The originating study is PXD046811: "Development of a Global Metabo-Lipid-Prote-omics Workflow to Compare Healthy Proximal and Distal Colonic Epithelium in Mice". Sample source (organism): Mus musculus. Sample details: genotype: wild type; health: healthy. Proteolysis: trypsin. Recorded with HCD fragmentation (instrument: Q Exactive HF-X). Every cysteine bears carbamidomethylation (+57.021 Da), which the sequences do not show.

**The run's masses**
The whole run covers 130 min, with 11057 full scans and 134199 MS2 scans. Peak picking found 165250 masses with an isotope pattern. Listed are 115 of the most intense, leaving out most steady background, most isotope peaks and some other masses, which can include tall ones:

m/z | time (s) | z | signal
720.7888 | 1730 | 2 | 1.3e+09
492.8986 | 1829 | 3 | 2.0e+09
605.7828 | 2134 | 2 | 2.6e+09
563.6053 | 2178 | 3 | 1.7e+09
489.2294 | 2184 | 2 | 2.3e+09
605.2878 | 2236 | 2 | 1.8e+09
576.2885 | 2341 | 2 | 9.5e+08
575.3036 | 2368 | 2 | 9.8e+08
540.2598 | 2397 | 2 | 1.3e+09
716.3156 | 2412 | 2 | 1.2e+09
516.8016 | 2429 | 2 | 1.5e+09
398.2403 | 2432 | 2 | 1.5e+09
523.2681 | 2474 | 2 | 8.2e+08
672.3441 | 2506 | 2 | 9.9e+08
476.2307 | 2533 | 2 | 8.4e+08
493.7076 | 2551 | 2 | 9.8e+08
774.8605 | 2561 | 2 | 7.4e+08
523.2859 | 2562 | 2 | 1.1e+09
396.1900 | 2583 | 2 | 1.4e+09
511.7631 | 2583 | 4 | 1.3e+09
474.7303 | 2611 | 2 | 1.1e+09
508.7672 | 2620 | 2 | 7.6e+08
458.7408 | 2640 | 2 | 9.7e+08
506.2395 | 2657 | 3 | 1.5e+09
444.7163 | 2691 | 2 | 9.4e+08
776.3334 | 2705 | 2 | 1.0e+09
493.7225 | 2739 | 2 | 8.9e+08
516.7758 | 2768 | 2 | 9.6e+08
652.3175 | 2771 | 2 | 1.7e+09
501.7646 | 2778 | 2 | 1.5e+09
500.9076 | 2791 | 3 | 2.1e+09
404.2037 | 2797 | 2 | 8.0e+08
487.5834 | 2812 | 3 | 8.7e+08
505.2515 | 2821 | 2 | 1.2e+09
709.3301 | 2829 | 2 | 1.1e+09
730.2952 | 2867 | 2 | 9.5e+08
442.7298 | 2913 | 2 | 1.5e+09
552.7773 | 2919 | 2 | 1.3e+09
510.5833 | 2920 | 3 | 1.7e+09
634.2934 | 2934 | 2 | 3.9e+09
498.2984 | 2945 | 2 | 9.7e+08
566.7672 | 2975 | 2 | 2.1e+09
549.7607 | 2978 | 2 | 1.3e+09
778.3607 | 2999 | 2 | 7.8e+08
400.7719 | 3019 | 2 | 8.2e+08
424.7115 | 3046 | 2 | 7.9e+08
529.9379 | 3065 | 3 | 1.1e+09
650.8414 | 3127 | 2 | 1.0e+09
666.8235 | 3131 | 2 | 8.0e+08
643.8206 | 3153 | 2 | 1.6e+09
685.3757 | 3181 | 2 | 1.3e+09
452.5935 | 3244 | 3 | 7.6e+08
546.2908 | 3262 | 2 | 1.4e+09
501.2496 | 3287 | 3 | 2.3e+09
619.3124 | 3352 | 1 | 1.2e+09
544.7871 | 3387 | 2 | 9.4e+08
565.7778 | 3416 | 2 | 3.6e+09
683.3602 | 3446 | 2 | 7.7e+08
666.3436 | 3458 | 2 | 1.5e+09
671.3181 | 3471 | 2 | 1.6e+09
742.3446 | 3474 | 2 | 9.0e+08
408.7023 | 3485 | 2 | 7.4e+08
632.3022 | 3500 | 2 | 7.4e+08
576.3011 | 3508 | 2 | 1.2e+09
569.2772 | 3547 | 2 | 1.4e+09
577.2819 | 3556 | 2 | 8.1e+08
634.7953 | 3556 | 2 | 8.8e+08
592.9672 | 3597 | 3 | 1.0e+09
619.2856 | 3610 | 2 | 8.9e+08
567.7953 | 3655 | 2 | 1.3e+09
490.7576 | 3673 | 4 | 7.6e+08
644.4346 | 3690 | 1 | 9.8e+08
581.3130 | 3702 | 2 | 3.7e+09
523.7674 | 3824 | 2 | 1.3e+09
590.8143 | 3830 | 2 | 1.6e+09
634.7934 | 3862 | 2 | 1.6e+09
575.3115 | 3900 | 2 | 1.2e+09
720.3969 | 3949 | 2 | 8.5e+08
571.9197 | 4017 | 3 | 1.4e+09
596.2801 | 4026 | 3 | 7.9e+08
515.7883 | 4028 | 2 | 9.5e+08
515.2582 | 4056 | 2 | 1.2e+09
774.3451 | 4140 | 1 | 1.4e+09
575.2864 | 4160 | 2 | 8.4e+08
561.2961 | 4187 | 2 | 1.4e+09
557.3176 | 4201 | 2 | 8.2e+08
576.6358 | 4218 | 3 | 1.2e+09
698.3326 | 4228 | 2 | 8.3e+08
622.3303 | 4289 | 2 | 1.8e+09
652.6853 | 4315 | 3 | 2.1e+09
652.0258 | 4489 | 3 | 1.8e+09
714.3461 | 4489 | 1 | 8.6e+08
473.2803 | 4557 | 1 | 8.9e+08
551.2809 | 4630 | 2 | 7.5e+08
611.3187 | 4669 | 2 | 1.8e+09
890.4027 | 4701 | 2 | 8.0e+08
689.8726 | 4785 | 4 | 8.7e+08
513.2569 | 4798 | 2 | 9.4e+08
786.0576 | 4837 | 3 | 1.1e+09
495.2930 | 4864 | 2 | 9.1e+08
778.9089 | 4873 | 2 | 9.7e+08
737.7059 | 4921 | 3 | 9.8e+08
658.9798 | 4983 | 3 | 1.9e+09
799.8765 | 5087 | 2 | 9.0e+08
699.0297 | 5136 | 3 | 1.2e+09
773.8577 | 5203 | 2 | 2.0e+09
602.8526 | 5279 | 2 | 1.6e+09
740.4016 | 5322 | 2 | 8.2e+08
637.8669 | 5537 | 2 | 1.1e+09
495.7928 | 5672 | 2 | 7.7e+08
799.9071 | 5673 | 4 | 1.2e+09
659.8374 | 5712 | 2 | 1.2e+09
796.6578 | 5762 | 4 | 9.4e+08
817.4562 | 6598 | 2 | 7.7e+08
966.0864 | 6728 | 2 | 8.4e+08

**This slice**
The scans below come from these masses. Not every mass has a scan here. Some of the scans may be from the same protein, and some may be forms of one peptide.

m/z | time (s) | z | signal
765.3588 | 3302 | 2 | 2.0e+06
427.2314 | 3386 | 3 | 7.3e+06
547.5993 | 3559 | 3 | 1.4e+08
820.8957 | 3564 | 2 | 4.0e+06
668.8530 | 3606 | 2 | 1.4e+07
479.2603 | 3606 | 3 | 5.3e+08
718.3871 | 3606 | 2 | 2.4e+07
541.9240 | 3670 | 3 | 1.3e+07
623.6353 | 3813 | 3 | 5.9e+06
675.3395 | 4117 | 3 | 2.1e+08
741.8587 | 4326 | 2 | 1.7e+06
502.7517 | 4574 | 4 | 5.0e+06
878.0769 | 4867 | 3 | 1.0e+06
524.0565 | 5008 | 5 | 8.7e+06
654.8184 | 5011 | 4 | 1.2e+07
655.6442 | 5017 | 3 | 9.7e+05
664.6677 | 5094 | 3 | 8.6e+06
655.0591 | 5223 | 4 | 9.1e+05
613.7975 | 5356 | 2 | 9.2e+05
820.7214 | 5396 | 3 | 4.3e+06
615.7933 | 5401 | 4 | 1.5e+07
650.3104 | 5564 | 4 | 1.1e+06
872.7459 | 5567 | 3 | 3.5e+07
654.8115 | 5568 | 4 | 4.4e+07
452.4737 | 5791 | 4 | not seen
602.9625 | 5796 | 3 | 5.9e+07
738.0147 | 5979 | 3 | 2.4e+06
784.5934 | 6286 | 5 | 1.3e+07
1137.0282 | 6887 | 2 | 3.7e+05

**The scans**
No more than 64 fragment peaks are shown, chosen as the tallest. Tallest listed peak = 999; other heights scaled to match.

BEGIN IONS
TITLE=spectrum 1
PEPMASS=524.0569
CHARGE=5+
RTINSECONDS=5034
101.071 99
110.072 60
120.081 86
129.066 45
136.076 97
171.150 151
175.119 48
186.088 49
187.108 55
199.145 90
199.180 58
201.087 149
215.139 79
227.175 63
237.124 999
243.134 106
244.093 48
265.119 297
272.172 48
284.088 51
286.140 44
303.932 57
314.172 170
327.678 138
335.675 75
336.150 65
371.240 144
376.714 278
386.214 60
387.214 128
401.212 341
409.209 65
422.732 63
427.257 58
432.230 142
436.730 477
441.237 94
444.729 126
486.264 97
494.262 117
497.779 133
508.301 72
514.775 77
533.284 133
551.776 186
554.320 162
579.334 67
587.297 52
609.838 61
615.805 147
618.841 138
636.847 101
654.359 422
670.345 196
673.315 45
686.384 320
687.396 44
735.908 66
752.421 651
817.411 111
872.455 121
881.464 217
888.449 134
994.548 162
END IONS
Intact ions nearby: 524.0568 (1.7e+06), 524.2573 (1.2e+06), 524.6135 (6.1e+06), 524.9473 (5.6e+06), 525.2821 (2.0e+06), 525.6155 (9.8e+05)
Potential peptides:
1. RFHVNFAVGQDDGADVAFHFNPR (confidence 0.99)
Protein: Galectin-4 (Lgals4, Q8K419) (or a close relative)
Ions assigned:
- 436.730: b7²⁺
- 401.212: b6²⁺
- 670.345: y5
- 551.776: y9²⁺
- 615.805: y11²⁺
- 327.678: b5²⁺
- 888.449: y7
- 533.284: y4
- 444.729: y7²⁺
- 872.455: b7
- 494.262: y8²⁺
- 817.411: y6
- 101.071: Imm-Q
- 486.264: b8²⁺
- 441.237: b3
- 120.081: Imm-F
- 514.775: b9²⁺
- 335.675: y5²⁺
- 409.209: y6²⁺
- 386.214: y3
- 110.072: Imm-H
- 587.297: y10²⁺
- 244.093: int. DGA
- 272.172: y2
- 175.119: y1
- 673.315: y12²⁺
- 286.140: int. ADV

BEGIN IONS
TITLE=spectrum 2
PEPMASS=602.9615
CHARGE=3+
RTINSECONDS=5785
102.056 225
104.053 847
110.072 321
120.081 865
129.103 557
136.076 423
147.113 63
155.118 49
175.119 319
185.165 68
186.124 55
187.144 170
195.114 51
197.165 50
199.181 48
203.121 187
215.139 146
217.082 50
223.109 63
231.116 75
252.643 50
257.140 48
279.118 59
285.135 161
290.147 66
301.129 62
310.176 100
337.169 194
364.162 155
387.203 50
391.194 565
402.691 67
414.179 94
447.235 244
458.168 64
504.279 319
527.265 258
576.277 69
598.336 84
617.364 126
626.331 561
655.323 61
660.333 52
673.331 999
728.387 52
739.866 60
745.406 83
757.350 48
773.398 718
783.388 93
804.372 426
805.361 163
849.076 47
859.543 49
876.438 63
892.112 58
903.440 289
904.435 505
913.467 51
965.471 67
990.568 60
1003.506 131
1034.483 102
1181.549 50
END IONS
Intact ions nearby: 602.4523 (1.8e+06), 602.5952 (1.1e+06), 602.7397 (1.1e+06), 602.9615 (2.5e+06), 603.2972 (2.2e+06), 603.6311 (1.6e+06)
Potential peptides:
1. HFELVFMVMPEHYK (confidence 0.99)
Protein: Galectin-4 (Lgals4, Q8K419) (or a close relative)
Ions assigned:
- 673.331: y5
- 120.081: Imm-F
- 104.053: Imm-M
- 773.398: b6
- 626.331: b5
- 129.103: y1-H2O
- 904.435: b7
- 804.372: y6
- 136.076: Imm-Y
- 110.072: Imm-H
- 903.440: y7
- 527.265: b4
- 447.235: y3
- 102.056: Imm-E
- 337.169: y5²⁺
- 203.121: int. MV-CO
- 285.135: b2
- 364.162: int. PEH
- 1003.506: b8
- 1034.483: y8
- 310.176: y2
- 414.179: b3
- 598.336: a5
- 745.406: a6
- 231.116: int. MV
- 576.277: y4
- 402.691: y6²⁺
- 147.113: y1
- 301.129: int. HY
- 655.323: y5-H2O
- 279.118: int. FM
- 1181.549: y9
- 387.203: b6²⁺
- 257.140: a2

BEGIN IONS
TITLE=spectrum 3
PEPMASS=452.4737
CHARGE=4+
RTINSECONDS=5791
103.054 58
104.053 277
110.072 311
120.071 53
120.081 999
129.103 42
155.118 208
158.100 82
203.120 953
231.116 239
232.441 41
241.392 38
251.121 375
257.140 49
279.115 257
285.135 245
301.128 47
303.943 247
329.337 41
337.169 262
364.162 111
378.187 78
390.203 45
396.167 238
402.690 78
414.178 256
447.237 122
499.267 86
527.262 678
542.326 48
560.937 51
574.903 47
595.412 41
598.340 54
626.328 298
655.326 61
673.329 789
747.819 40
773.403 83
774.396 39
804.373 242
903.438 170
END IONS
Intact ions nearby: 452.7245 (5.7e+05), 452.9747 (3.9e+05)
Same neutral mass as scan 2, at another charge and at about the same time. Recurring here: scan 2's b5, b6, y3, y5, y5²⁺, y6, y6²⁺ and y7.
Potential peptides:
1. HFELVFMVMPEHYK (confidence 0.99)
Protein: Galectin-4 (Lgals4, Q8K419) (or a close relative)
Ions assigned:
- 120.081: Imm-F
- 203.120: int. MV-CO
- 673.329: y5
- 527.262: b4
- 251.121: int. FM-CO
- 110.072: Imm-H
- 626.328: b5
- 104.053: Imm-M
- 337.169: y5²⁺
- 279.115: int. FM
- 414.178: b3
- 285.135: b2
- 804.373: y6
- 231.116: int. MV
- 396.167: b3-H2O
- 903.438: y7
- 447.237: y3
- 364.162: int. PEH
- 499.267: a4
- 773.403: b6
- 402.690: y6²⁺
- 378.187: int. VFM
- 655.326: y5-H2O
- 598.340: a5
- 257.140: a2
- 301.128: int. HY
- 390.203: int. FEL
- 129.103: y1-H2O

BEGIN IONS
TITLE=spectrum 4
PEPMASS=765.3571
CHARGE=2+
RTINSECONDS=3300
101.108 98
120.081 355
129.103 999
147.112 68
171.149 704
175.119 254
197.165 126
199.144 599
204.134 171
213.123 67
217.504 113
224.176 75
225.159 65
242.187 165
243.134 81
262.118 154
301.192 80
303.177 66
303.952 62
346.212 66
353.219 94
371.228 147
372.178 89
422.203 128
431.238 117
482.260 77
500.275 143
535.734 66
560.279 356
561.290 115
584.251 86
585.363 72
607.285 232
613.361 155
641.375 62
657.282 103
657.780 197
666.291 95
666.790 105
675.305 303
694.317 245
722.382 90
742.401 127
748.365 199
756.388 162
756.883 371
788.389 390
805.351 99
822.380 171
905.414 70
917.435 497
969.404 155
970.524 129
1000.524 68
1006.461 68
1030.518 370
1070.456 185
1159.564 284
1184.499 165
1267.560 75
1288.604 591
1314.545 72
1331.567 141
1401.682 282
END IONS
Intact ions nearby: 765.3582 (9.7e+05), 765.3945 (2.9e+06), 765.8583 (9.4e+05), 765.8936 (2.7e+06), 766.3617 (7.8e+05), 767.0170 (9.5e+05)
Potential peptides:
1. VVFNTM(ox)QSGQW(diox)GK (confidence 0.90)
Protein: Galectin-4 (Lgals4, Q8K419)
Ions assigned:
- 129.103: y1-H2O
- 171.149: a2
- 199.144: b2
- 120.081: Imm-F
- 694.317: y6
- 607.285: y5
- 657.780: y11-NH3²⁺
- 1070.456: y9
- 204.134: y2
- 822.380: y7
- 1184.499: y10
- 969.404: y8
- 1331.567: y11
- 422.203: y3
- 666.790: y11²⁺+i
- 657.282: y11-H2O²⁺
- 805.351: y7-NH3
- 101.108: Imm-K
- 666.291: y11²⁺
- 1314.545: y11-NH3
- 905.414: b8-H2O
- 147.112: y1
- 1006.461: y9-CH4SO
- 535.734: y9²⁺
- 346.212: b3

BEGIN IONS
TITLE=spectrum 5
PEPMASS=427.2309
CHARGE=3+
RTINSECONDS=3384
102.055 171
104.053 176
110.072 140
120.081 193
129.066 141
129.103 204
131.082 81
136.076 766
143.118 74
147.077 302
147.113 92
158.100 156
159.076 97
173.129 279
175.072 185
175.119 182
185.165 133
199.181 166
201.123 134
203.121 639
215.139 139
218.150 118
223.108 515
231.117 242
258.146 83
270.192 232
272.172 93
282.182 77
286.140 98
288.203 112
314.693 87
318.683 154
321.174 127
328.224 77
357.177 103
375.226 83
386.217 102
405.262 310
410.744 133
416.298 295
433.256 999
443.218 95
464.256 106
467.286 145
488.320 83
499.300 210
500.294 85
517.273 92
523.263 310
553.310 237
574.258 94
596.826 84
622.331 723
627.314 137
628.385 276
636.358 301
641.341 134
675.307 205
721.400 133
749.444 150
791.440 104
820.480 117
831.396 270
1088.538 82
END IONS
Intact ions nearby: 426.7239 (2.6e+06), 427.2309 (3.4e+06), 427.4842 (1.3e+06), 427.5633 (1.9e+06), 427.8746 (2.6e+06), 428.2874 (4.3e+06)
Potential peptides:
1. SSGDIALHLNPR (confidence 0.99)
Protein: Galectin-4 (Lgals4, Q8K419)
Ions assigned:
- 147.077: a2
- 636.358: y5
- 553.310: y10²⁺
- 499.300: y4
- 175.072: b2
- 175.119: y1
- 318.683: y5²⁺
- 749.444: y6
- 467.286: y8²⁺
- 110.072: Imm-H
- 410.744: y7²⁺
- 820.480: y7
- 357.177: int. GDIA
- 386.217: y3
- 286.140: int. GDI
- 272.172: y2
- 596.826: y11²⁺
- 375.226: y6²⁺
- 1088.538: b11-NH3

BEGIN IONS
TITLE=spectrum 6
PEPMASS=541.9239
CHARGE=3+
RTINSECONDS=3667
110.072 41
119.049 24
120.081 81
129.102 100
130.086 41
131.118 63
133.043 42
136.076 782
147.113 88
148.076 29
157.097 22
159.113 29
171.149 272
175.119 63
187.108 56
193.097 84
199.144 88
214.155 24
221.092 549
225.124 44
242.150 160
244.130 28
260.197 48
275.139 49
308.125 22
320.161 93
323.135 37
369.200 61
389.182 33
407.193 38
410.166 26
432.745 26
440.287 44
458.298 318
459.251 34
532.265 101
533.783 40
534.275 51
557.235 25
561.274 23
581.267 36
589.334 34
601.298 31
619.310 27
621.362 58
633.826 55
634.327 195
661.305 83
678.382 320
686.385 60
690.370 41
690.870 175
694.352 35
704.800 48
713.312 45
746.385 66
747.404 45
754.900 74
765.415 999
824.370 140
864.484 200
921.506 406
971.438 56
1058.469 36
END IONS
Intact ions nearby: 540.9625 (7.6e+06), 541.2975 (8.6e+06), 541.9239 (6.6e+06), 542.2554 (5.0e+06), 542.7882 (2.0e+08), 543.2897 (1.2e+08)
Potential peptides:
1. VVVN(-nh3)GNSFYEYGHR (confidence 0.35)
2. VVVNGN(-nh3)SFYEYGHR (confidence 0.35)
Protein: Galectin-4 (Lgals4, Q8K419), if the peptide is right
Ions assigned (top candidate):
- 136.076: Imm-Y
- 171.149: a2
- 824.370: y6
- 532.265: y4
- 199.144: b2
- 661.305: y5
- 120.081: Imm-F
- 175.119: y1
- 369.200: y3
- 971.438: y7
- 704.800: y12-NH3²⁺
- 713.312: y12²⁺
- 110.072: Imm-H
- 1058.469: y8

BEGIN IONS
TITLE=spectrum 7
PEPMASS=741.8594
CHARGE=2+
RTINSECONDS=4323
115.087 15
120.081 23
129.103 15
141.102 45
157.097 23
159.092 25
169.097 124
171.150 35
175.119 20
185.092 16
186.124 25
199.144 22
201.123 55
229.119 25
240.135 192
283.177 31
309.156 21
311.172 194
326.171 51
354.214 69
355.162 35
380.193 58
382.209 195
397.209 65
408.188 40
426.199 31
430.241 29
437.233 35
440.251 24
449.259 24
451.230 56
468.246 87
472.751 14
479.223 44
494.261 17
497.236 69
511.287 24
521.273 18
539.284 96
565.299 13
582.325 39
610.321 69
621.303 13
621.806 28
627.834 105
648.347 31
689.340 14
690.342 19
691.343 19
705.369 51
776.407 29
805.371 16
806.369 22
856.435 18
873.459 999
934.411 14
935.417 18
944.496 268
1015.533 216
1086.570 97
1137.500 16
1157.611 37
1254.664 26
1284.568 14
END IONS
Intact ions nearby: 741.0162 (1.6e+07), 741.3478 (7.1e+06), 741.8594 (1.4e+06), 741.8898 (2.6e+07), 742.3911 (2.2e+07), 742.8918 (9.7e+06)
Potential peptides: no reliable match

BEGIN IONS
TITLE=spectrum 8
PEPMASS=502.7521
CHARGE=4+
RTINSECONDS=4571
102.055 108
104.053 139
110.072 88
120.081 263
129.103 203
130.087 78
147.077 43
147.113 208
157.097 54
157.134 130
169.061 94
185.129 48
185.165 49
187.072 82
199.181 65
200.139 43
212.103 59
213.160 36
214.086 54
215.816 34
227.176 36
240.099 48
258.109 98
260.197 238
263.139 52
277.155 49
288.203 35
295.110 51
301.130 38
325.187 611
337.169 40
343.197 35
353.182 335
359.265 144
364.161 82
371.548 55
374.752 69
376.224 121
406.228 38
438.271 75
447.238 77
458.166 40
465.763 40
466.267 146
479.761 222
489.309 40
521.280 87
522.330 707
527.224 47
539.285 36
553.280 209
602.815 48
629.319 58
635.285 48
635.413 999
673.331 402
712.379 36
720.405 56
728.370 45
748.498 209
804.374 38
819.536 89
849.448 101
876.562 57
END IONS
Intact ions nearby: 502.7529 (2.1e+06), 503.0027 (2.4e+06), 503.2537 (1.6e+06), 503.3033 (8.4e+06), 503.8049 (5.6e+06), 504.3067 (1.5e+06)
Relative to scan 3, the neutral mass is about 201.11 Da heavier. The peaks in common include scan 3's y3, y5, y5²⁺ and y6.
Potential peptides:
1. GKHFELVFM(ox)VMPEHYK (confidence 0.99)
Protein: Galectin-4 (Lgals4, Q8K419) (or a close relative)
Ions assigned:
- 673.331: y5
- 120.081: Imm-F
- 479.761: b8²⁺
- 553.280: b9²⁺
- 147.113: y1
- 129.103: y1-H2O
- 104.053: Imm-M
- 102.055: Imm-E
- 110.072: Imm-H
- 364.161: int. PEH
- 130.087: y1-NH3
- 447.238: y3
- 602.815: b10²⁺
- 527.224: int. PEHY
- 147.077: y2-NH3²⁺
- 337.169: y5²⁺
- 406.228: b7²⁺
- 804.374: y6
- 712.379: b6
Likely co-fragmented peptide: EGAIIYVIK/2 at m/z 503.30, with b2 187.072, b3 258.109, y2 260.197, y3 359.265, y4 522.330, y5 635.413, y6 748.498, y7 819.536, y8 876.562

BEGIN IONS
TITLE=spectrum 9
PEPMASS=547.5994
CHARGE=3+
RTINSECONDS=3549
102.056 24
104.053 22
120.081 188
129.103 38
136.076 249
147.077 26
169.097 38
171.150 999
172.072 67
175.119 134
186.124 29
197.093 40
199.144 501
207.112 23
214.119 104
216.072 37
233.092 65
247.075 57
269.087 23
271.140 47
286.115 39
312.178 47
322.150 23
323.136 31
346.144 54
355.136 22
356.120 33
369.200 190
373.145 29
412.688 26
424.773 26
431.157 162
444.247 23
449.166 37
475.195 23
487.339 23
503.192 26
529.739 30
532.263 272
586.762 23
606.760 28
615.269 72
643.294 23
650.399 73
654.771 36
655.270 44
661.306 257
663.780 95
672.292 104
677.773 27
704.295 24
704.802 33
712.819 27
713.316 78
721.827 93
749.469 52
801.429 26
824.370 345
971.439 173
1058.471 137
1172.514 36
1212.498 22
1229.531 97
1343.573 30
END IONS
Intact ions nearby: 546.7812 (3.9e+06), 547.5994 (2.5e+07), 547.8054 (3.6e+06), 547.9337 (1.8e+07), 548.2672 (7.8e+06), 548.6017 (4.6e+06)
Potential peptides:
1. VVVNGNSFYEYGHR (confidence 0.99)
Protein: Galectin-4 (Lgals4, Q8K419)
Ions assigned:
- 171.150: a2
- 199.144: b2
- 824.370: y6
- 532.263: y4
- 661.306: y5
- 136.076: Imm-Y
- 369.200: y3
- 120.081: Imm-F
- 971.439: y7
- 1058.471: y8
- 175.119: y1
- 214.119: int. VN
- 672.292: y11²⁺
- 1229.531: y10
- 663.780: y11-NH3²⁺
- 721.827: y12²⁺
- 713.316: y12-NH3²⁺
- 615.269: y10²⁺
- 172.072: int. NG
- 312.178: y2
- 271.140: int. VNG
- 286.115: int. NGN
- 1172.514: y9
- 529.739: y8²⁺
- 1343.573: y11
- 186.124: int. VN-CO
- 373.145: int. NGNS
- 606.760: y10-NH3²⁺
- 712.819: y12-H2O²⁺
- 412.688: y6²⁺
- 102.056: Imm-E
- 643.294: y5-H2O
- 322.150: y5-H2O²⁺
- 586.762: y9²⁺
- 1212.498: y10-NH3

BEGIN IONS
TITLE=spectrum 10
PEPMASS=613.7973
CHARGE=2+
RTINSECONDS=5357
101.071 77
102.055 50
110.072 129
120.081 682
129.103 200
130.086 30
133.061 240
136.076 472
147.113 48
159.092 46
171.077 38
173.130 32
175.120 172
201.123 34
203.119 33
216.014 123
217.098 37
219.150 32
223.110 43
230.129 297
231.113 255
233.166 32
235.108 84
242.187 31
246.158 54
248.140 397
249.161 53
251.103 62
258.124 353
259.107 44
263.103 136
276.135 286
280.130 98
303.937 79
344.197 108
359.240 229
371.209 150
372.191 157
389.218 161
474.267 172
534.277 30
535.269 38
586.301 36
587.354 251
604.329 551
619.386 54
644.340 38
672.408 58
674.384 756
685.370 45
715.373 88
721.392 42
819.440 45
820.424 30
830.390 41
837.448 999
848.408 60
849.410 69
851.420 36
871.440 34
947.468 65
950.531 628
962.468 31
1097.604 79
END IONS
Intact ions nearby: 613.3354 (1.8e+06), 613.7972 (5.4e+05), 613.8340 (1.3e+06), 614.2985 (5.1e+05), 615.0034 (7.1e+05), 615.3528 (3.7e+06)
Potential peptides:
1. FDGWDKVVFN (confidence 0.75)
Protein: Galectin-4 (Lgals4, Q8K419) (or a close relative), if the peptide is right
Ions assigned:
- 120.081: Imm-F
- 133.061: y1
- 263.103: b2
- 280.130: y2
- 235.108: a2
- 947.468: b8
- 159.092: Imm-W
- 721.392: y6
- 830.390: b7-H2O

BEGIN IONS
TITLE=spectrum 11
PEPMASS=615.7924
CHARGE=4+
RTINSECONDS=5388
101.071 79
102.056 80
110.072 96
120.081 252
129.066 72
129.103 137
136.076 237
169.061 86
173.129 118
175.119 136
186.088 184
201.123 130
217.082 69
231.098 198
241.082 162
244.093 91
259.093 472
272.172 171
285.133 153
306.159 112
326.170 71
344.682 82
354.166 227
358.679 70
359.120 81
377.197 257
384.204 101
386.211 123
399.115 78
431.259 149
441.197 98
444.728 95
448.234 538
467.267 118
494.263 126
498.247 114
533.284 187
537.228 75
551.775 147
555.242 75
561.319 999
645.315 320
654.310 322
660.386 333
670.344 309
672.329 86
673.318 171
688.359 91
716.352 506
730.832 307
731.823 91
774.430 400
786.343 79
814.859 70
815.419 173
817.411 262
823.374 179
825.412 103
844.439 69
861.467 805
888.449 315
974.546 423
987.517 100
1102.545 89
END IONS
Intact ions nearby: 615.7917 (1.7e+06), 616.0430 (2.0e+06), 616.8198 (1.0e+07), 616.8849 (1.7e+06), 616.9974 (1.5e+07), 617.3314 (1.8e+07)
Compared with scan 1, this peptide measures about 156.11 Da lighter. Recurring here: that scan's y4, y5, y6, y7, y7²⁺, y8²⁺, y9²⁺ and y12²⁺. Shifted by that mass, divided by the ion's charge: scan 1's b3 to 285.133 (b2 here), b7 to 716.352 (b6 here), b7²⁺ to 358.679 (b6²⁺ here).
Potential peptides:
1. FHVNFAVGQDDGADVAFHFNPR (confidence 0.99)
Protein: Galectin-4 (Lgals4, Q8K419) (or a close relative)
Ions assigned:
- 716.352: b6
- 645.315: b5
- 888.449: y7
- 670.344: y5
- 730.832: y13²⁺
- 817.411: y6
- 120.081: Imm-F
- 533.284: y4
- 823.374: y15²⁺
- 815.419: b7
- 272.172: y2
- 673.318: y12²⁺
- 285.133: b2
- 551.775: y9²⁺
- 175.119: y1
- 494.263: y8²⁺
- 386.211: y3
- 498.247: b4
- 384.204: b3
- 987.517: y8
- 110.072: Imm-H
- 444.728: y7²⁺
- 688.359: a6
- 244.093: int. DGA
- 1102.545: y9
- 359.120: int. QDD
- 786.343: y14-NH3²⁺
- 101.071: Imm-Q
- 814.859: y15-NH3²⁺
- 358.679: b6²⁺

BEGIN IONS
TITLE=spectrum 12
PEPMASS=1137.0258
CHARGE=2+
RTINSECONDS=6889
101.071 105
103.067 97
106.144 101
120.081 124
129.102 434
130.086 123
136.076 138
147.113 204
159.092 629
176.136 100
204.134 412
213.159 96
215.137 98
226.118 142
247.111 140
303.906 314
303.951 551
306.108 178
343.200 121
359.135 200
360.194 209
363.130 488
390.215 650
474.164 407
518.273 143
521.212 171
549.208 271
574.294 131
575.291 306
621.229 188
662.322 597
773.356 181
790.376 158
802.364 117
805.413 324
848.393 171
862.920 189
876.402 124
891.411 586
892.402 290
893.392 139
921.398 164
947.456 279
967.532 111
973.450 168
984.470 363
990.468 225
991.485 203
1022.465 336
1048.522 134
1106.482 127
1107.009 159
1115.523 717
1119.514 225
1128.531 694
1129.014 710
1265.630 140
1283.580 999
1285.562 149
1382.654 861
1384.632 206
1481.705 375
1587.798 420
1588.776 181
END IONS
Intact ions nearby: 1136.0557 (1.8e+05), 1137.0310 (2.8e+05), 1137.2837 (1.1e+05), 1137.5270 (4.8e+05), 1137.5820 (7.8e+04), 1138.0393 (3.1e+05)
Potential peptides:
1. (carb)-FDGWDKVVFNTMQSGQWGK (confidence 0.85)
Protein: Galectin-4 (Lgals4, Q8K419)
Ions assigned:
- 1283.580: y11
- 1382.654: y12
- 1128.531: p-NH3²⁺
- 390.215: y3
- 159.092: Imm-W
- 662.322: y6
- 891.411: b7
- 363.130: b3
- 129.102: y1-H2O
- 204.134: y2
- 474.164: int. DGWD
- 1481.705: y13
- 984.470: y17²⁺
- 1022.465: y9
- 805.413: y14²⁺
- 575.291: y5
- 947.456: y16-NH3²⁺
- 549.208: b4
- 990.468: b8
- 1119.514: b9-H2O
- 147.113: y1
- 359.135: int. DGW
- 862.920: y15²⁺
- 773.356: y7-NH3
- 306.108: b2
- 521.212: a4
- 973.450: b8-NH3
- 790.376: y7
- 518.273: y4
- 120.081: Imm-F
- 130.086: y1-NH3
- 101.071: Imm-Q

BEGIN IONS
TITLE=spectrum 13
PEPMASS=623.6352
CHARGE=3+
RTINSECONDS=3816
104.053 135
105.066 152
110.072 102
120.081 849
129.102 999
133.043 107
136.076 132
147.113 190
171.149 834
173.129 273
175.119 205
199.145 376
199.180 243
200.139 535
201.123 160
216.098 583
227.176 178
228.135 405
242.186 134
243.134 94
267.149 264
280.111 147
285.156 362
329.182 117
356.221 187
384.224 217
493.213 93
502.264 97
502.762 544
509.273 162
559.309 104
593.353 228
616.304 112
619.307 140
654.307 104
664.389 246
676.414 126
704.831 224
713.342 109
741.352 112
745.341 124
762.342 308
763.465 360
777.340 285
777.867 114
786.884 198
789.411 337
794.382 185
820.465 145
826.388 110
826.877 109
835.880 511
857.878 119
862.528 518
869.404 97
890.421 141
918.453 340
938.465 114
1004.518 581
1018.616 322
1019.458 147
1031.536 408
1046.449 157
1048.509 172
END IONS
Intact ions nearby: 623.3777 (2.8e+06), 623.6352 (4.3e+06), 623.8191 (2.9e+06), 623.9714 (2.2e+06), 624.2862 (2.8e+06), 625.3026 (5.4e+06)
Against scan 4, this peptide measures about 339.18 Da heavier. Recurring here: scan 4's b2 and y1. Shifted by that mass, divided by the ion's charge: that scan's y11²⁺ to 835.880 (y14²⁺ here).
Potential peptides:
1. VVFN(deam)TMQSGQWGKEEK (confidence 0.90)
Protein: Galectin-4 (Lgals4, Q8K419)
Ions assigned:
- 129.102: y1-H2O
- 120.081: Imm-F
- 171.149: a2
- 835.880: y14²⁺
- 199.145: b2
- 762.342: y13²⁺
- 267.149: y4²⁺
- 704.831: y12²⁺
- 147.113: y1
- 1048.509: y9
- 104.053: Imm-M
- 826.877: y14-H2O²⁺
- 654.307: y11²⁺

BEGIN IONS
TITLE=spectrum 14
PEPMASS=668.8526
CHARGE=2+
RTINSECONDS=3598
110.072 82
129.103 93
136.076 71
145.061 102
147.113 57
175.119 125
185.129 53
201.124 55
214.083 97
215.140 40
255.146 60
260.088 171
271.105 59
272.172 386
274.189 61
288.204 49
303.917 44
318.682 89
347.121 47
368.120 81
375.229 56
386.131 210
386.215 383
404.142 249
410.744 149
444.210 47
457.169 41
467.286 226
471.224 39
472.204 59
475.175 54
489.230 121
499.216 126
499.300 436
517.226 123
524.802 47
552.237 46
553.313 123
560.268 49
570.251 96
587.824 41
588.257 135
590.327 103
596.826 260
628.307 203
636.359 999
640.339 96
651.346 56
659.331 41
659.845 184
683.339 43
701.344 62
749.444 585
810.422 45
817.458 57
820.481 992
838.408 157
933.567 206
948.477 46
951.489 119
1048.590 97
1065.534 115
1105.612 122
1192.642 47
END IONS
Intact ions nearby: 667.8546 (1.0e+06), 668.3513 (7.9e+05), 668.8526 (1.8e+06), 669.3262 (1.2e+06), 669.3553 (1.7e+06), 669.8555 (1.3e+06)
Relative to scan 5, the neutral mass is about 57.02 Da heavier. The peaks in common include that scan's y5, y6, y6²⁺, y7, y7²⁺, y8²⁺, y10²⁺ and y11²⁺.
Potential peptides:
1. GSSGDIALHLNPR (confidence 0.99)
Protein: Galectin-4 (Lgals4, Q8K419)
Ions assigned:
- 636.359: y5
- 820.481: y7
- 749.444: y6
- 499.300: y4
- 272.172: y2
- 386.215: y3
- 596.826: y11²⁺
- 404.142: b5
- 467.286: y8²⁺
- 386.131: b5-H2O
- 933.567: y8
- 659.845: p-H2O²⁺
- 260.088: int. SGD
- 838.408: b9
- 410.744: y7²⁺
- 499.216: b6-H2O
- 175.119: y1
- 517.226: b6
- 553.313: y10²⁺
- 1105.612: y10
- 489.230: a6
- 951.489: b10
- 1065.534: b11
- 145.061: b2
- 214.083: b3-H2O
- 1048.590: y9
- 570.251: b7-H2O
- 640.339: y12²⁺
- 110.072: Imm-H
- 701.344: b8
- 255.146: y2-NH3
- 271.105: b4-H2O
- 375.229: y6²⁺
- 185.129: int. IA
- 347.121: int. SSGD
- 524.802: y9²⁺
- 1192.642: y11
- 683.339: b8-H2O
- 587.824: y11-H2O²⁺

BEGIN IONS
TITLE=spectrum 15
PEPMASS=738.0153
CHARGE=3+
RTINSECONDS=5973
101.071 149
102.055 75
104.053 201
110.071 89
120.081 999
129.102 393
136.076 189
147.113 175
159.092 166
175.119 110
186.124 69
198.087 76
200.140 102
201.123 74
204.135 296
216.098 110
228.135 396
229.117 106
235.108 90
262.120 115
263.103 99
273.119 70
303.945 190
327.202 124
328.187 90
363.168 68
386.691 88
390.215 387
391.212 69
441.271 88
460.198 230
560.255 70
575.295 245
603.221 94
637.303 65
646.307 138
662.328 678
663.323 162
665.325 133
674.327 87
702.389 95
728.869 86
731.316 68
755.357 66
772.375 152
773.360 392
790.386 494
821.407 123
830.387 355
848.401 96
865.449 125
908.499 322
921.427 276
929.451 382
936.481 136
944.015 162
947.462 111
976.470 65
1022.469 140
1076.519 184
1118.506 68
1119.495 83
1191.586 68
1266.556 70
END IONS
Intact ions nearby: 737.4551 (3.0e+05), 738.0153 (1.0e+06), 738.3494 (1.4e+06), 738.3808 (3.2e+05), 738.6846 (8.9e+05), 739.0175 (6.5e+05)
Potential peptides: unknown

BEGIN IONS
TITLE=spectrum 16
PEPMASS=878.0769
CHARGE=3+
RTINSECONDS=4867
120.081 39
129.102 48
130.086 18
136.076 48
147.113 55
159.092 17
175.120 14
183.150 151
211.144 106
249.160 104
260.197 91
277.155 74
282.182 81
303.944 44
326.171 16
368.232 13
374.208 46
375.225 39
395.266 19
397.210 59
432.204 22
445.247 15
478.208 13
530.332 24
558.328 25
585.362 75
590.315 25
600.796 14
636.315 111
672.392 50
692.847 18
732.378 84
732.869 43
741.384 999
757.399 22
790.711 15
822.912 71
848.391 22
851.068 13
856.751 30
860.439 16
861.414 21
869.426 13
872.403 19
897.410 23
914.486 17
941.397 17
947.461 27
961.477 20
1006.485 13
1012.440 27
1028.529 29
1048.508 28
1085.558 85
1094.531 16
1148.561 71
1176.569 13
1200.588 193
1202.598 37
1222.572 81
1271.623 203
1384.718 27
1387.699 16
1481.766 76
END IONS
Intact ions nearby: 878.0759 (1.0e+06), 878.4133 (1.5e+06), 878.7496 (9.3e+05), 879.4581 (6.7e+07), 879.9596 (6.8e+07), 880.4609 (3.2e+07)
Potential peptides:
1. FDGWDKVVFNTM(ox)QSGQWGKEEK (confidence 0.90)
Protein: Galectin-4 (Lgals4, Q8K419)
Ions assigned:
- 147.113: y1
- 129.102: y1-H2O
- 120.081: Imm-F
- 1048.508: y9
- 947.461: b8
- 590.315: y5
- 848.391: b7
- 961.477: y8
- 872.403: p-NH3³⁺
- 130.086: y1-NH3
- 159.092: Imm-W
- 1094.531: b9
- 790.711: y20³⁺
- 1176.569: y10

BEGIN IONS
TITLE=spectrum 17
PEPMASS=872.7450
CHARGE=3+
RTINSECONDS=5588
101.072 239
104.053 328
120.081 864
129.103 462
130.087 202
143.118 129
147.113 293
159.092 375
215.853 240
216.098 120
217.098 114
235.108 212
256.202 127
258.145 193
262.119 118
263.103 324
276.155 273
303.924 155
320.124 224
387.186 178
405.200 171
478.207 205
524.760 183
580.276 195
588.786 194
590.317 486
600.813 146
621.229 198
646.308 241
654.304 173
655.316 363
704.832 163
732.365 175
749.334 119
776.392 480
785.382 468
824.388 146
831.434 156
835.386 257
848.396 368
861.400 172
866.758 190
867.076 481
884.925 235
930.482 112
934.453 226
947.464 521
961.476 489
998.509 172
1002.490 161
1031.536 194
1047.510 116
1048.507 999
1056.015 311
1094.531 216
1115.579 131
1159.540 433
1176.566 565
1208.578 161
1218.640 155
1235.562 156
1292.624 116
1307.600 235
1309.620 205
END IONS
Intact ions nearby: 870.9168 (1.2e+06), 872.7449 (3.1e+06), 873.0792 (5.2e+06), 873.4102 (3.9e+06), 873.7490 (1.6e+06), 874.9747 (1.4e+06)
Compared with scan 16, this peptide measures about 16.00 Da lighter. Shared peaks include that scan's b7, b8, b9, y1, y5, y8, y9 and y10. Moved by the same mass, divided by the ion's charge: scan 16's y20³⁺ to 785.382.
Potential peptides:
1. FDGWDKVVFNTMQSGQWGKEEK (confidence 0.99)
Protein: Galectin-4 (Lgals4, Q8K419)
Ions assigned:
- 1048.507: y9
- 120.081: Imm-F
- 1176.566: y10
- 947.464: b8
- 961.476: y8
- 590.317: y5
- 867.076: p-NH3³⁺
- 776.392: y6
- 785.382: y20³⁺
- 129.103: y1-H2O
- 1159.540: y10-NH3
- 159.092: Imm-W
- 848.396: b7
- 655.316: b11²⁺
- 104.053: Imm-M
- 263.103: b2
- 1056.015: y18²⁺
- 147.113: y1
- 276.155: y2
- 835.386: y14²⁺
- 646.308: b11-H2O²⁺
- 101.072: Imm-Q
- 884.925: y15²⁺
- 1307.600: y11
- 934.453: y16²⁺
- 320.124: b3
- 1094.531: b9
- 235.108: a2
- 1309.620: b11
- 130.087: y1-NH3
- 621.229: b5
- 580.276: y10-NH3²⁺
- 588.786: y10²⁺
- 258.145: y2-H2O
- 524.760: y9²⁺
- 387.186: y3-H2O
- 654.304: y11²⁺
- 998.509: y17²⁺
- 405.200: y3
- 704.832: y12²⁺
- 1208.578: b10
- 1235.562: b21²⁺
- 216.098: int. NT
- 749.334: b6
- 262.119: int. FN
- 1047.510: y18-NH3²⁺

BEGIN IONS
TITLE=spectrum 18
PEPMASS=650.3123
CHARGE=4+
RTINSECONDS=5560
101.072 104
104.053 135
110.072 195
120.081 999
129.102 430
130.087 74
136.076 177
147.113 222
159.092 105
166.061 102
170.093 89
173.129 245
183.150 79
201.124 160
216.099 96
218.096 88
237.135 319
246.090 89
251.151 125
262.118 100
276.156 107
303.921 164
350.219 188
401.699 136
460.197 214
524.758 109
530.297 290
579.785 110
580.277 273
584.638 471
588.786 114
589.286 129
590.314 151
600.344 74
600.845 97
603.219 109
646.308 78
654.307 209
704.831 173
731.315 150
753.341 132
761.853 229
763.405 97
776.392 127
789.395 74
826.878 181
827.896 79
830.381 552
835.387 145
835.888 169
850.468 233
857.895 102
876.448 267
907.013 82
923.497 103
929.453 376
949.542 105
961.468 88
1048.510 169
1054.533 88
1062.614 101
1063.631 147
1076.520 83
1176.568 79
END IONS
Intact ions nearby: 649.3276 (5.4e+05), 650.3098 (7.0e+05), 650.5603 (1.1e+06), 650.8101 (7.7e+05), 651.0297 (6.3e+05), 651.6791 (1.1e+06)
Potential peptides:
1. FD(-h2o)GWDKVVFNTMQSGQWGKEEK (confidence 0.45)
2. FDGWD(-h2o)KVVFNTMQSGQWGKEEK (confidence 0.45)
Protein: Galectin-4 (Lgals4, Q8K419)
Ions assigned (top candidate):
- 120.081: Imm-F
- 830.381: b7
- 129.102: y1-H2O
- 929.453: b8
- 580.277: y10-NH3²⁺
- 761.853: y13²⁺
- 147.113: y1
- 654.307: y11²⁺
- 826.878: y14-NH3²⁺
- 704.831: y12²⁺
- 1048.510: y9
- 835.888: y14²⁺+i
- 590.314: y5
- 731.315: b6
- 835.387: y14²⁺
- 104.053: Imm-M
- 753.341: y13-NH3²⁺
- 589.286: y20⁴⁺
- 776.392: y6
- 588.786: y10²⁺
- 579.785: y10-H2O²⁺
- 524.758: y9²⁺
- 603.219: b5
- 276.156: y2
- 159.092: Imm-W
- 101.072: Imm-Q
- 262.118: int. FN
- 216.099: int. NT
- 961.468: y8
- 1076.520: b9
- 1176.568: y10
- 646.308: b11²⁺
- 130.087: y1-NH3

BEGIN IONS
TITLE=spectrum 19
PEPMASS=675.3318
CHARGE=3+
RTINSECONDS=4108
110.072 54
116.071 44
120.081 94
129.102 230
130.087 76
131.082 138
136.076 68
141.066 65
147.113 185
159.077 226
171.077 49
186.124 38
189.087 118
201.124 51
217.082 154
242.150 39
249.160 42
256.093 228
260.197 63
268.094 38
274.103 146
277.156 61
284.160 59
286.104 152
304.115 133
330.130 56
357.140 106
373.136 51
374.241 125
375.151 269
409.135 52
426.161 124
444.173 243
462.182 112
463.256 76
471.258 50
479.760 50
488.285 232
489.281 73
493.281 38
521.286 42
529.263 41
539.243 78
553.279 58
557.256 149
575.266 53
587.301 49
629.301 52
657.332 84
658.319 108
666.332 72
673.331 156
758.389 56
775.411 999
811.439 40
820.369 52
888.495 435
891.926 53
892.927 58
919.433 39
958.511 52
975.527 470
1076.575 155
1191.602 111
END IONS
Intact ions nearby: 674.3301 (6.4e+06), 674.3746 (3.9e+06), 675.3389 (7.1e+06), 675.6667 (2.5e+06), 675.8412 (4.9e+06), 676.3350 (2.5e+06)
Compared with scan 8, the neutral mass is about 15.99 Da heavier. The peaks in common include that scan's b8²⁺, b9²⁺, y1 and y5. Moved by the same mass: scan 8's y6 to 820.369.
Potential peptides:
1. GKHFELVFM(ox)VM(ox)PEHYK (confidence 0.90)
Protein: Galectin-4 (Lgals4, Q8K419) (or a close relative)
Ions assigned:
- 129.102: y1-H2O
- 147.113: y1
- 673.331: y5
- 120.081: Imm-F
- 130.087: y1-NH3
- 136.076: Imm-Y
- 553.279: b9²⁺
- 110.072: Imm-H
- 958.511: b8
- 820.369: y6
- 479.760: b8²⁺
- 811.439: b7
- 919.433: y7
- 186.124: b2

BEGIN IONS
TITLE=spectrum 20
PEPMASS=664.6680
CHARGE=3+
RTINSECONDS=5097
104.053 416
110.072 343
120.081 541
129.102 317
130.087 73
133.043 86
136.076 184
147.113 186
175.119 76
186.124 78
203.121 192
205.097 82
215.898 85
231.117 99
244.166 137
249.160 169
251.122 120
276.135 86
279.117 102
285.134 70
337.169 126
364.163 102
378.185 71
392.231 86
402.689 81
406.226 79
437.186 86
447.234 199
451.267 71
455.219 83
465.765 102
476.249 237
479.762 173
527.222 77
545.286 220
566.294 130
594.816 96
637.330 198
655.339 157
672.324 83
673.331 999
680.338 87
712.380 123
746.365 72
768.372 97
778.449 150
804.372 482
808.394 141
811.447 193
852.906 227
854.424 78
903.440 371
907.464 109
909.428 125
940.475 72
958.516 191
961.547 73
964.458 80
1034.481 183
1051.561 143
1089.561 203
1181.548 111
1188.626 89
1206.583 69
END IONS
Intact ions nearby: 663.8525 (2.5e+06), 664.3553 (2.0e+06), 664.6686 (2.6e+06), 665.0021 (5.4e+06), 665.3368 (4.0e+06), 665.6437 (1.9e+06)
Relative to scan 8, the neutral mass is about 16.00 Da lighter. Recurring here: scan 8's b6, b7²⁺, b8²⁺, y1, y3, y5, y5²⁺ and y6. Shifted by that mass, divided by the ion's charge: scan 8's b9²⁺ to 545.286, b10²⁺ to 594.816.
Potential peptides:
1. GKHFELVFMVMPEHYK (confidence 0.99)
Protein: Galectin-4 (Lgals4, Q8K419) (or a close relative)
Ions assigned:
- 673.331: y5
- 120.081: Imm-F
- 804.372: y6
- 104.053: Imm-M
- 903.440: y7
- 110.072: Imm-H
- 129.102: y1-H2O
- 545.286: b9²⁺
- 1089.561: b9
- 447.234: y3
- 811.447: b7
- 203.121: int. MV-CO
- 958.516: b8
- 147.113: y1
- 136.076: Imm-Y
- 1034.481: y8
- 479.762: b8²⁺
- 337.169: y5²⁺
- 712.380: b6
- 251.122: int. FM-CO
- 1181.548: y9
- 364.163: int. PEH
- 279.117: int. FM
- 231.117: int. MV
- 594.816: b10²⁺
- 1188.626: b10
- 402.689: y6²⁺
- 406.226: b7²⁺
- 186.124: b2
- 527.222: int. PEHY
- 130.087: y1-NH3
- 378.185: int. VFM
- 285.134: int. HF

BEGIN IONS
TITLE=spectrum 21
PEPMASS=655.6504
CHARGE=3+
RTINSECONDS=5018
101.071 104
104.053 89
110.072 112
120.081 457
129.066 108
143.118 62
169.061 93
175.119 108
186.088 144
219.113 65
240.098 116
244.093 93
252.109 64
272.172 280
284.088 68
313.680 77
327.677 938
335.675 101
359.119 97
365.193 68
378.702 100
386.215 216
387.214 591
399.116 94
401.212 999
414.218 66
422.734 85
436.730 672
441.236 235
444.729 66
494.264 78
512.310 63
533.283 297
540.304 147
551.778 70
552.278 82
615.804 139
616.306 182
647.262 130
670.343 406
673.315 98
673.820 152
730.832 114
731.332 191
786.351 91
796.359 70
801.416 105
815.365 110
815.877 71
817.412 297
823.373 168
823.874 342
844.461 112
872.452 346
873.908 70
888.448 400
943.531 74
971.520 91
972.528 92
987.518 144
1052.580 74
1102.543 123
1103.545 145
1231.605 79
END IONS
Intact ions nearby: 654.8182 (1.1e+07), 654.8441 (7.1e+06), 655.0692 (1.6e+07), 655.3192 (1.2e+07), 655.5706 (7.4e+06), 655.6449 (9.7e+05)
Relative to scan 1, the neutral mass is about 651.32 Da lighter. The peaks in common include that scan's b3, b5²⁺, b6²⁺, b7 and b7²⁺.
Potential peptides:
1. RFHVNFAVGQDDGADVAF (confidence 0.85)
Protein: Galectin-4 (Lgals4, Q8K419) (or a close relative)
Ions assigned:
- 401.212: b6²⁺
- 327.677: b5²⁺
- 436.730: b7²⁺
- 120.081: Imm-F
- 872.452: b7
- 441.236: b3
- 540.304: b4
- 110.072: Imm-H
- 844.461: a7
- 801.416: b6
- 101.071: Imm-Q
- 359.119: int. QDD
- 244.093: int. DGA
- 972.528: b8+i
- 971.520: b8
- 943.531: a8
- 219.113: y2-H2O
- 512.310: a4

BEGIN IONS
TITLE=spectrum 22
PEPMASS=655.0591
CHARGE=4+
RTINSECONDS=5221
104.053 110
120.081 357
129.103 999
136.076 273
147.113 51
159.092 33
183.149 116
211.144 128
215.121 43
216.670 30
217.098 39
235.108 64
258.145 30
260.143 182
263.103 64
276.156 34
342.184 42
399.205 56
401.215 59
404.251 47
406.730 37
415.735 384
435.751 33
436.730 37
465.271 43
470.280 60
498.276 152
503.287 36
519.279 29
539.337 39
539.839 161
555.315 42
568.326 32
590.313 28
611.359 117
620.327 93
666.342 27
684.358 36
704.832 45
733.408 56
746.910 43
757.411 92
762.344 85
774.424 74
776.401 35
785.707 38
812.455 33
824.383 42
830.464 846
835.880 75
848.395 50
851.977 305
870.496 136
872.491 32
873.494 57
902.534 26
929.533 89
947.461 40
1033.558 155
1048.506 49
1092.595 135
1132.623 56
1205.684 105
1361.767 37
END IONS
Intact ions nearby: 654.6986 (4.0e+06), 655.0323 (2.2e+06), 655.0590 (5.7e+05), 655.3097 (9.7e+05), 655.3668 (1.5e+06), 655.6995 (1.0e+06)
Against scan 17, the neutral mass is about 0.99 Da heavier. Recurring here: scan 17's b7, b8, y1, y2, y5, y6, y9 and y12²⁺. Moved by the same mass, divided by the ion's charge: scan 17's y14²⁺ to 835.880, y20³⁺ to 785.707.
Potential peptides:
1. FDGWDKVVFN(deam)TMQSGQWGKEEK (confidence 0.95)
Protein: Galectin-4 (Lgals4, Q8K419)
Ions assigned:
- 129.103: y1-H2O
- 120.081: Imm-F
- 104.053: Imm-M
- 762.344: y13²⁺
- 835.880: y14²⁺
- 235.108: a2
- 263.103: b2
- 147.113: y1
- 848.395: b7
- 1048.506: y9
- 704.832: y12²⁺
- 947.461: b8
- 785.707: y20³⁺
- 776.401: y6
- 276.156: y2
- 159.092: Imm-W
- 258.145: y2-H2O
- 590.313: y5

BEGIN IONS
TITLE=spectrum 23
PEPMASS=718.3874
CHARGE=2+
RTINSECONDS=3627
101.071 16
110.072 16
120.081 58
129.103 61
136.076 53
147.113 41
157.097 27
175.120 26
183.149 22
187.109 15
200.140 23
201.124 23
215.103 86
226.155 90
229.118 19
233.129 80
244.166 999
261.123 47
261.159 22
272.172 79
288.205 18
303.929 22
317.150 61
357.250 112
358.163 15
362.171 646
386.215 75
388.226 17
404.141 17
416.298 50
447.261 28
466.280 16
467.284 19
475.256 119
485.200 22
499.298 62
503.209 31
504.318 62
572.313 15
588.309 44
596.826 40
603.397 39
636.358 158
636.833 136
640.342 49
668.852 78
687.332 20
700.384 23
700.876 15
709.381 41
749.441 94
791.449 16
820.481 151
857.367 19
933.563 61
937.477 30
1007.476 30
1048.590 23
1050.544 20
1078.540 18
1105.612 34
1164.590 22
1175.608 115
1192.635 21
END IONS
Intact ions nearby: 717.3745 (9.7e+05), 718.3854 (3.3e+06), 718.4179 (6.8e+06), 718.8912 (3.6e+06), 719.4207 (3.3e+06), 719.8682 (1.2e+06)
Against scan 14, this peptide measures about 99.07 Da heavier. The two peak together, so the shorter may have broken off the longer in the ion source. The peaks in common include that scan's y7, y8, y8²⁺, y9, y10, y11, y11²⁺ and y12²⁺. Moved by the same mass: scan 14's b5 to 503.209 (b6 here), b9 to 937.477 (b10 here).
Potential peptides:
1. VGSSGDIALHLNPR (confidence 0.99)
Protein: Galectin-4 (Lgals4, Q8K419)
Ions assigned:
- 636.358: y5
- 820.481: y7
- 1175.608: y11-NH3
- 749.441: y6
- 272.172: y2
- 668.852: y13²⁺
- 386.215: y3
- 499.298: y4
- 129.103: a2
- 933.563: y8
- 640.342: y12²⁺
- 588.309: y11-NH3²⁺
- 709.381: p-H2O²⁺
- 596.826: y11²⁺
- 1105.612: y10
- 503.209: b6
- 937.477: b10
- 157.097: b2
- 175.120: y1
- 1048.590: y9
- 485.200: b6-H2O
- 1192.635: y11
- 687.332: b8
- 467.284: y8²⁺
- 110.072: Imm-H

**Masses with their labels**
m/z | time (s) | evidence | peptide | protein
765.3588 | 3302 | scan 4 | VVFNTM(ox)QSGQW(diox)GK | Lgals4
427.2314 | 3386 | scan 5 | SSGDIALHLNPR | Lgals4
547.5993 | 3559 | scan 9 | VVVNGNSFYEYGHR | Lgals4
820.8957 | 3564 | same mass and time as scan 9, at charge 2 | VVVNGNSFYEYGHR | Lgals4
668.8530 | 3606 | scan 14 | GSSGDIALHLNPR | Lgals4
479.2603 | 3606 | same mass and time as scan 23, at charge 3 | VGSSGDIALHLNPR | Lgals4
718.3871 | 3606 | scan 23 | VGSSGDIALHLNPR | Lgals4
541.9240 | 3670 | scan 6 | VVVN(-nh3)GNSFYEYGHR (only a guess) | Lgals4, if the peptide is right
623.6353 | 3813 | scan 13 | VVFN(deam)TMQSGQWGKEEK | Lgals4
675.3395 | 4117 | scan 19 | GKHFELVFM(ox)VM(ox)PEHYK | Lgals4 (or a close relative)
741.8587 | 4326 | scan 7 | unassigned | -
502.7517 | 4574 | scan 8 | GKHFELVFM(ox)VMPEHYK | Lgals4 (or a close relative)
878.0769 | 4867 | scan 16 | FDGWDKVVFNTM(ox)QSGQWGKEEK | Lgals4
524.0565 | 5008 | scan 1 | RFHVNFAVGQDDGADVAFHFNPR | Lgals4 (or a close relative)
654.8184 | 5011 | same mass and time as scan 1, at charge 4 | RFHVNFAVGQDDGADVAFHFNPR | Lgals4 (or a close relative)
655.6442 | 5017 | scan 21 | RFHVNFAVGQDDGADVAF | Lgals4 (or a close relative)
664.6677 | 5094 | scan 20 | GKHFELVFMVMPEHYK | Lgals4 (or a close relative)
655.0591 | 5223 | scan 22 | FDGWDKVVFN(deam)TMQSGQWGKEEK | Lgals4
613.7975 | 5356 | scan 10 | FDGWDKVVFN (uncertain) | Lgals4 (or a close relative), if the peptide is right
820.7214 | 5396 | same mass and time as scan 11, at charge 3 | FHVNFAVGQDDGADVAFHFNPR | Lgals4 (or a close relative)
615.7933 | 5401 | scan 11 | FHVNFAVGQDDGADVAFHFNPR | Lgals4 (or a close relative)
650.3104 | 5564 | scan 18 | FD(-h2o)GWDKVVFNTMQSGQWGKEEK (site uncertain) | Lgals4
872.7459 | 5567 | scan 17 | FDGWDKVVFNTMQSGQWGKEEK | Lgals4
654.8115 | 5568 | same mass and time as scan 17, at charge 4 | FDGWDKVVFNTMQSGQWGKEEK | Lgals4
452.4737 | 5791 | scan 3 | HFELVFMVMPEHYK | Lgals4 (or a close relative)
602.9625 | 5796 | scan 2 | HFELVFMVMPEHYK | Lgals4 (or a close relative)
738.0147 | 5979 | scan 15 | unassigned | -
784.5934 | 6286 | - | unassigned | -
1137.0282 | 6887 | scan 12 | (carb)-FDGWDKVVFNTMQSGQWGK | Lgals4

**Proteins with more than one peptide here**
- Scans 1, 2, 3, 4, 5, 8, 9, 11, 12, 13, 14, 16, 17, 18, 19, 20, 21, 22 and 23: 13 peptides of Galectin-4 (Lgals4, Q8K419). These scans cover residues 45-89, 98-127 and 231-244 of its 326 residues. 5 of the peptides could also come from a close relative. Scans 6 and 10 may belong here too.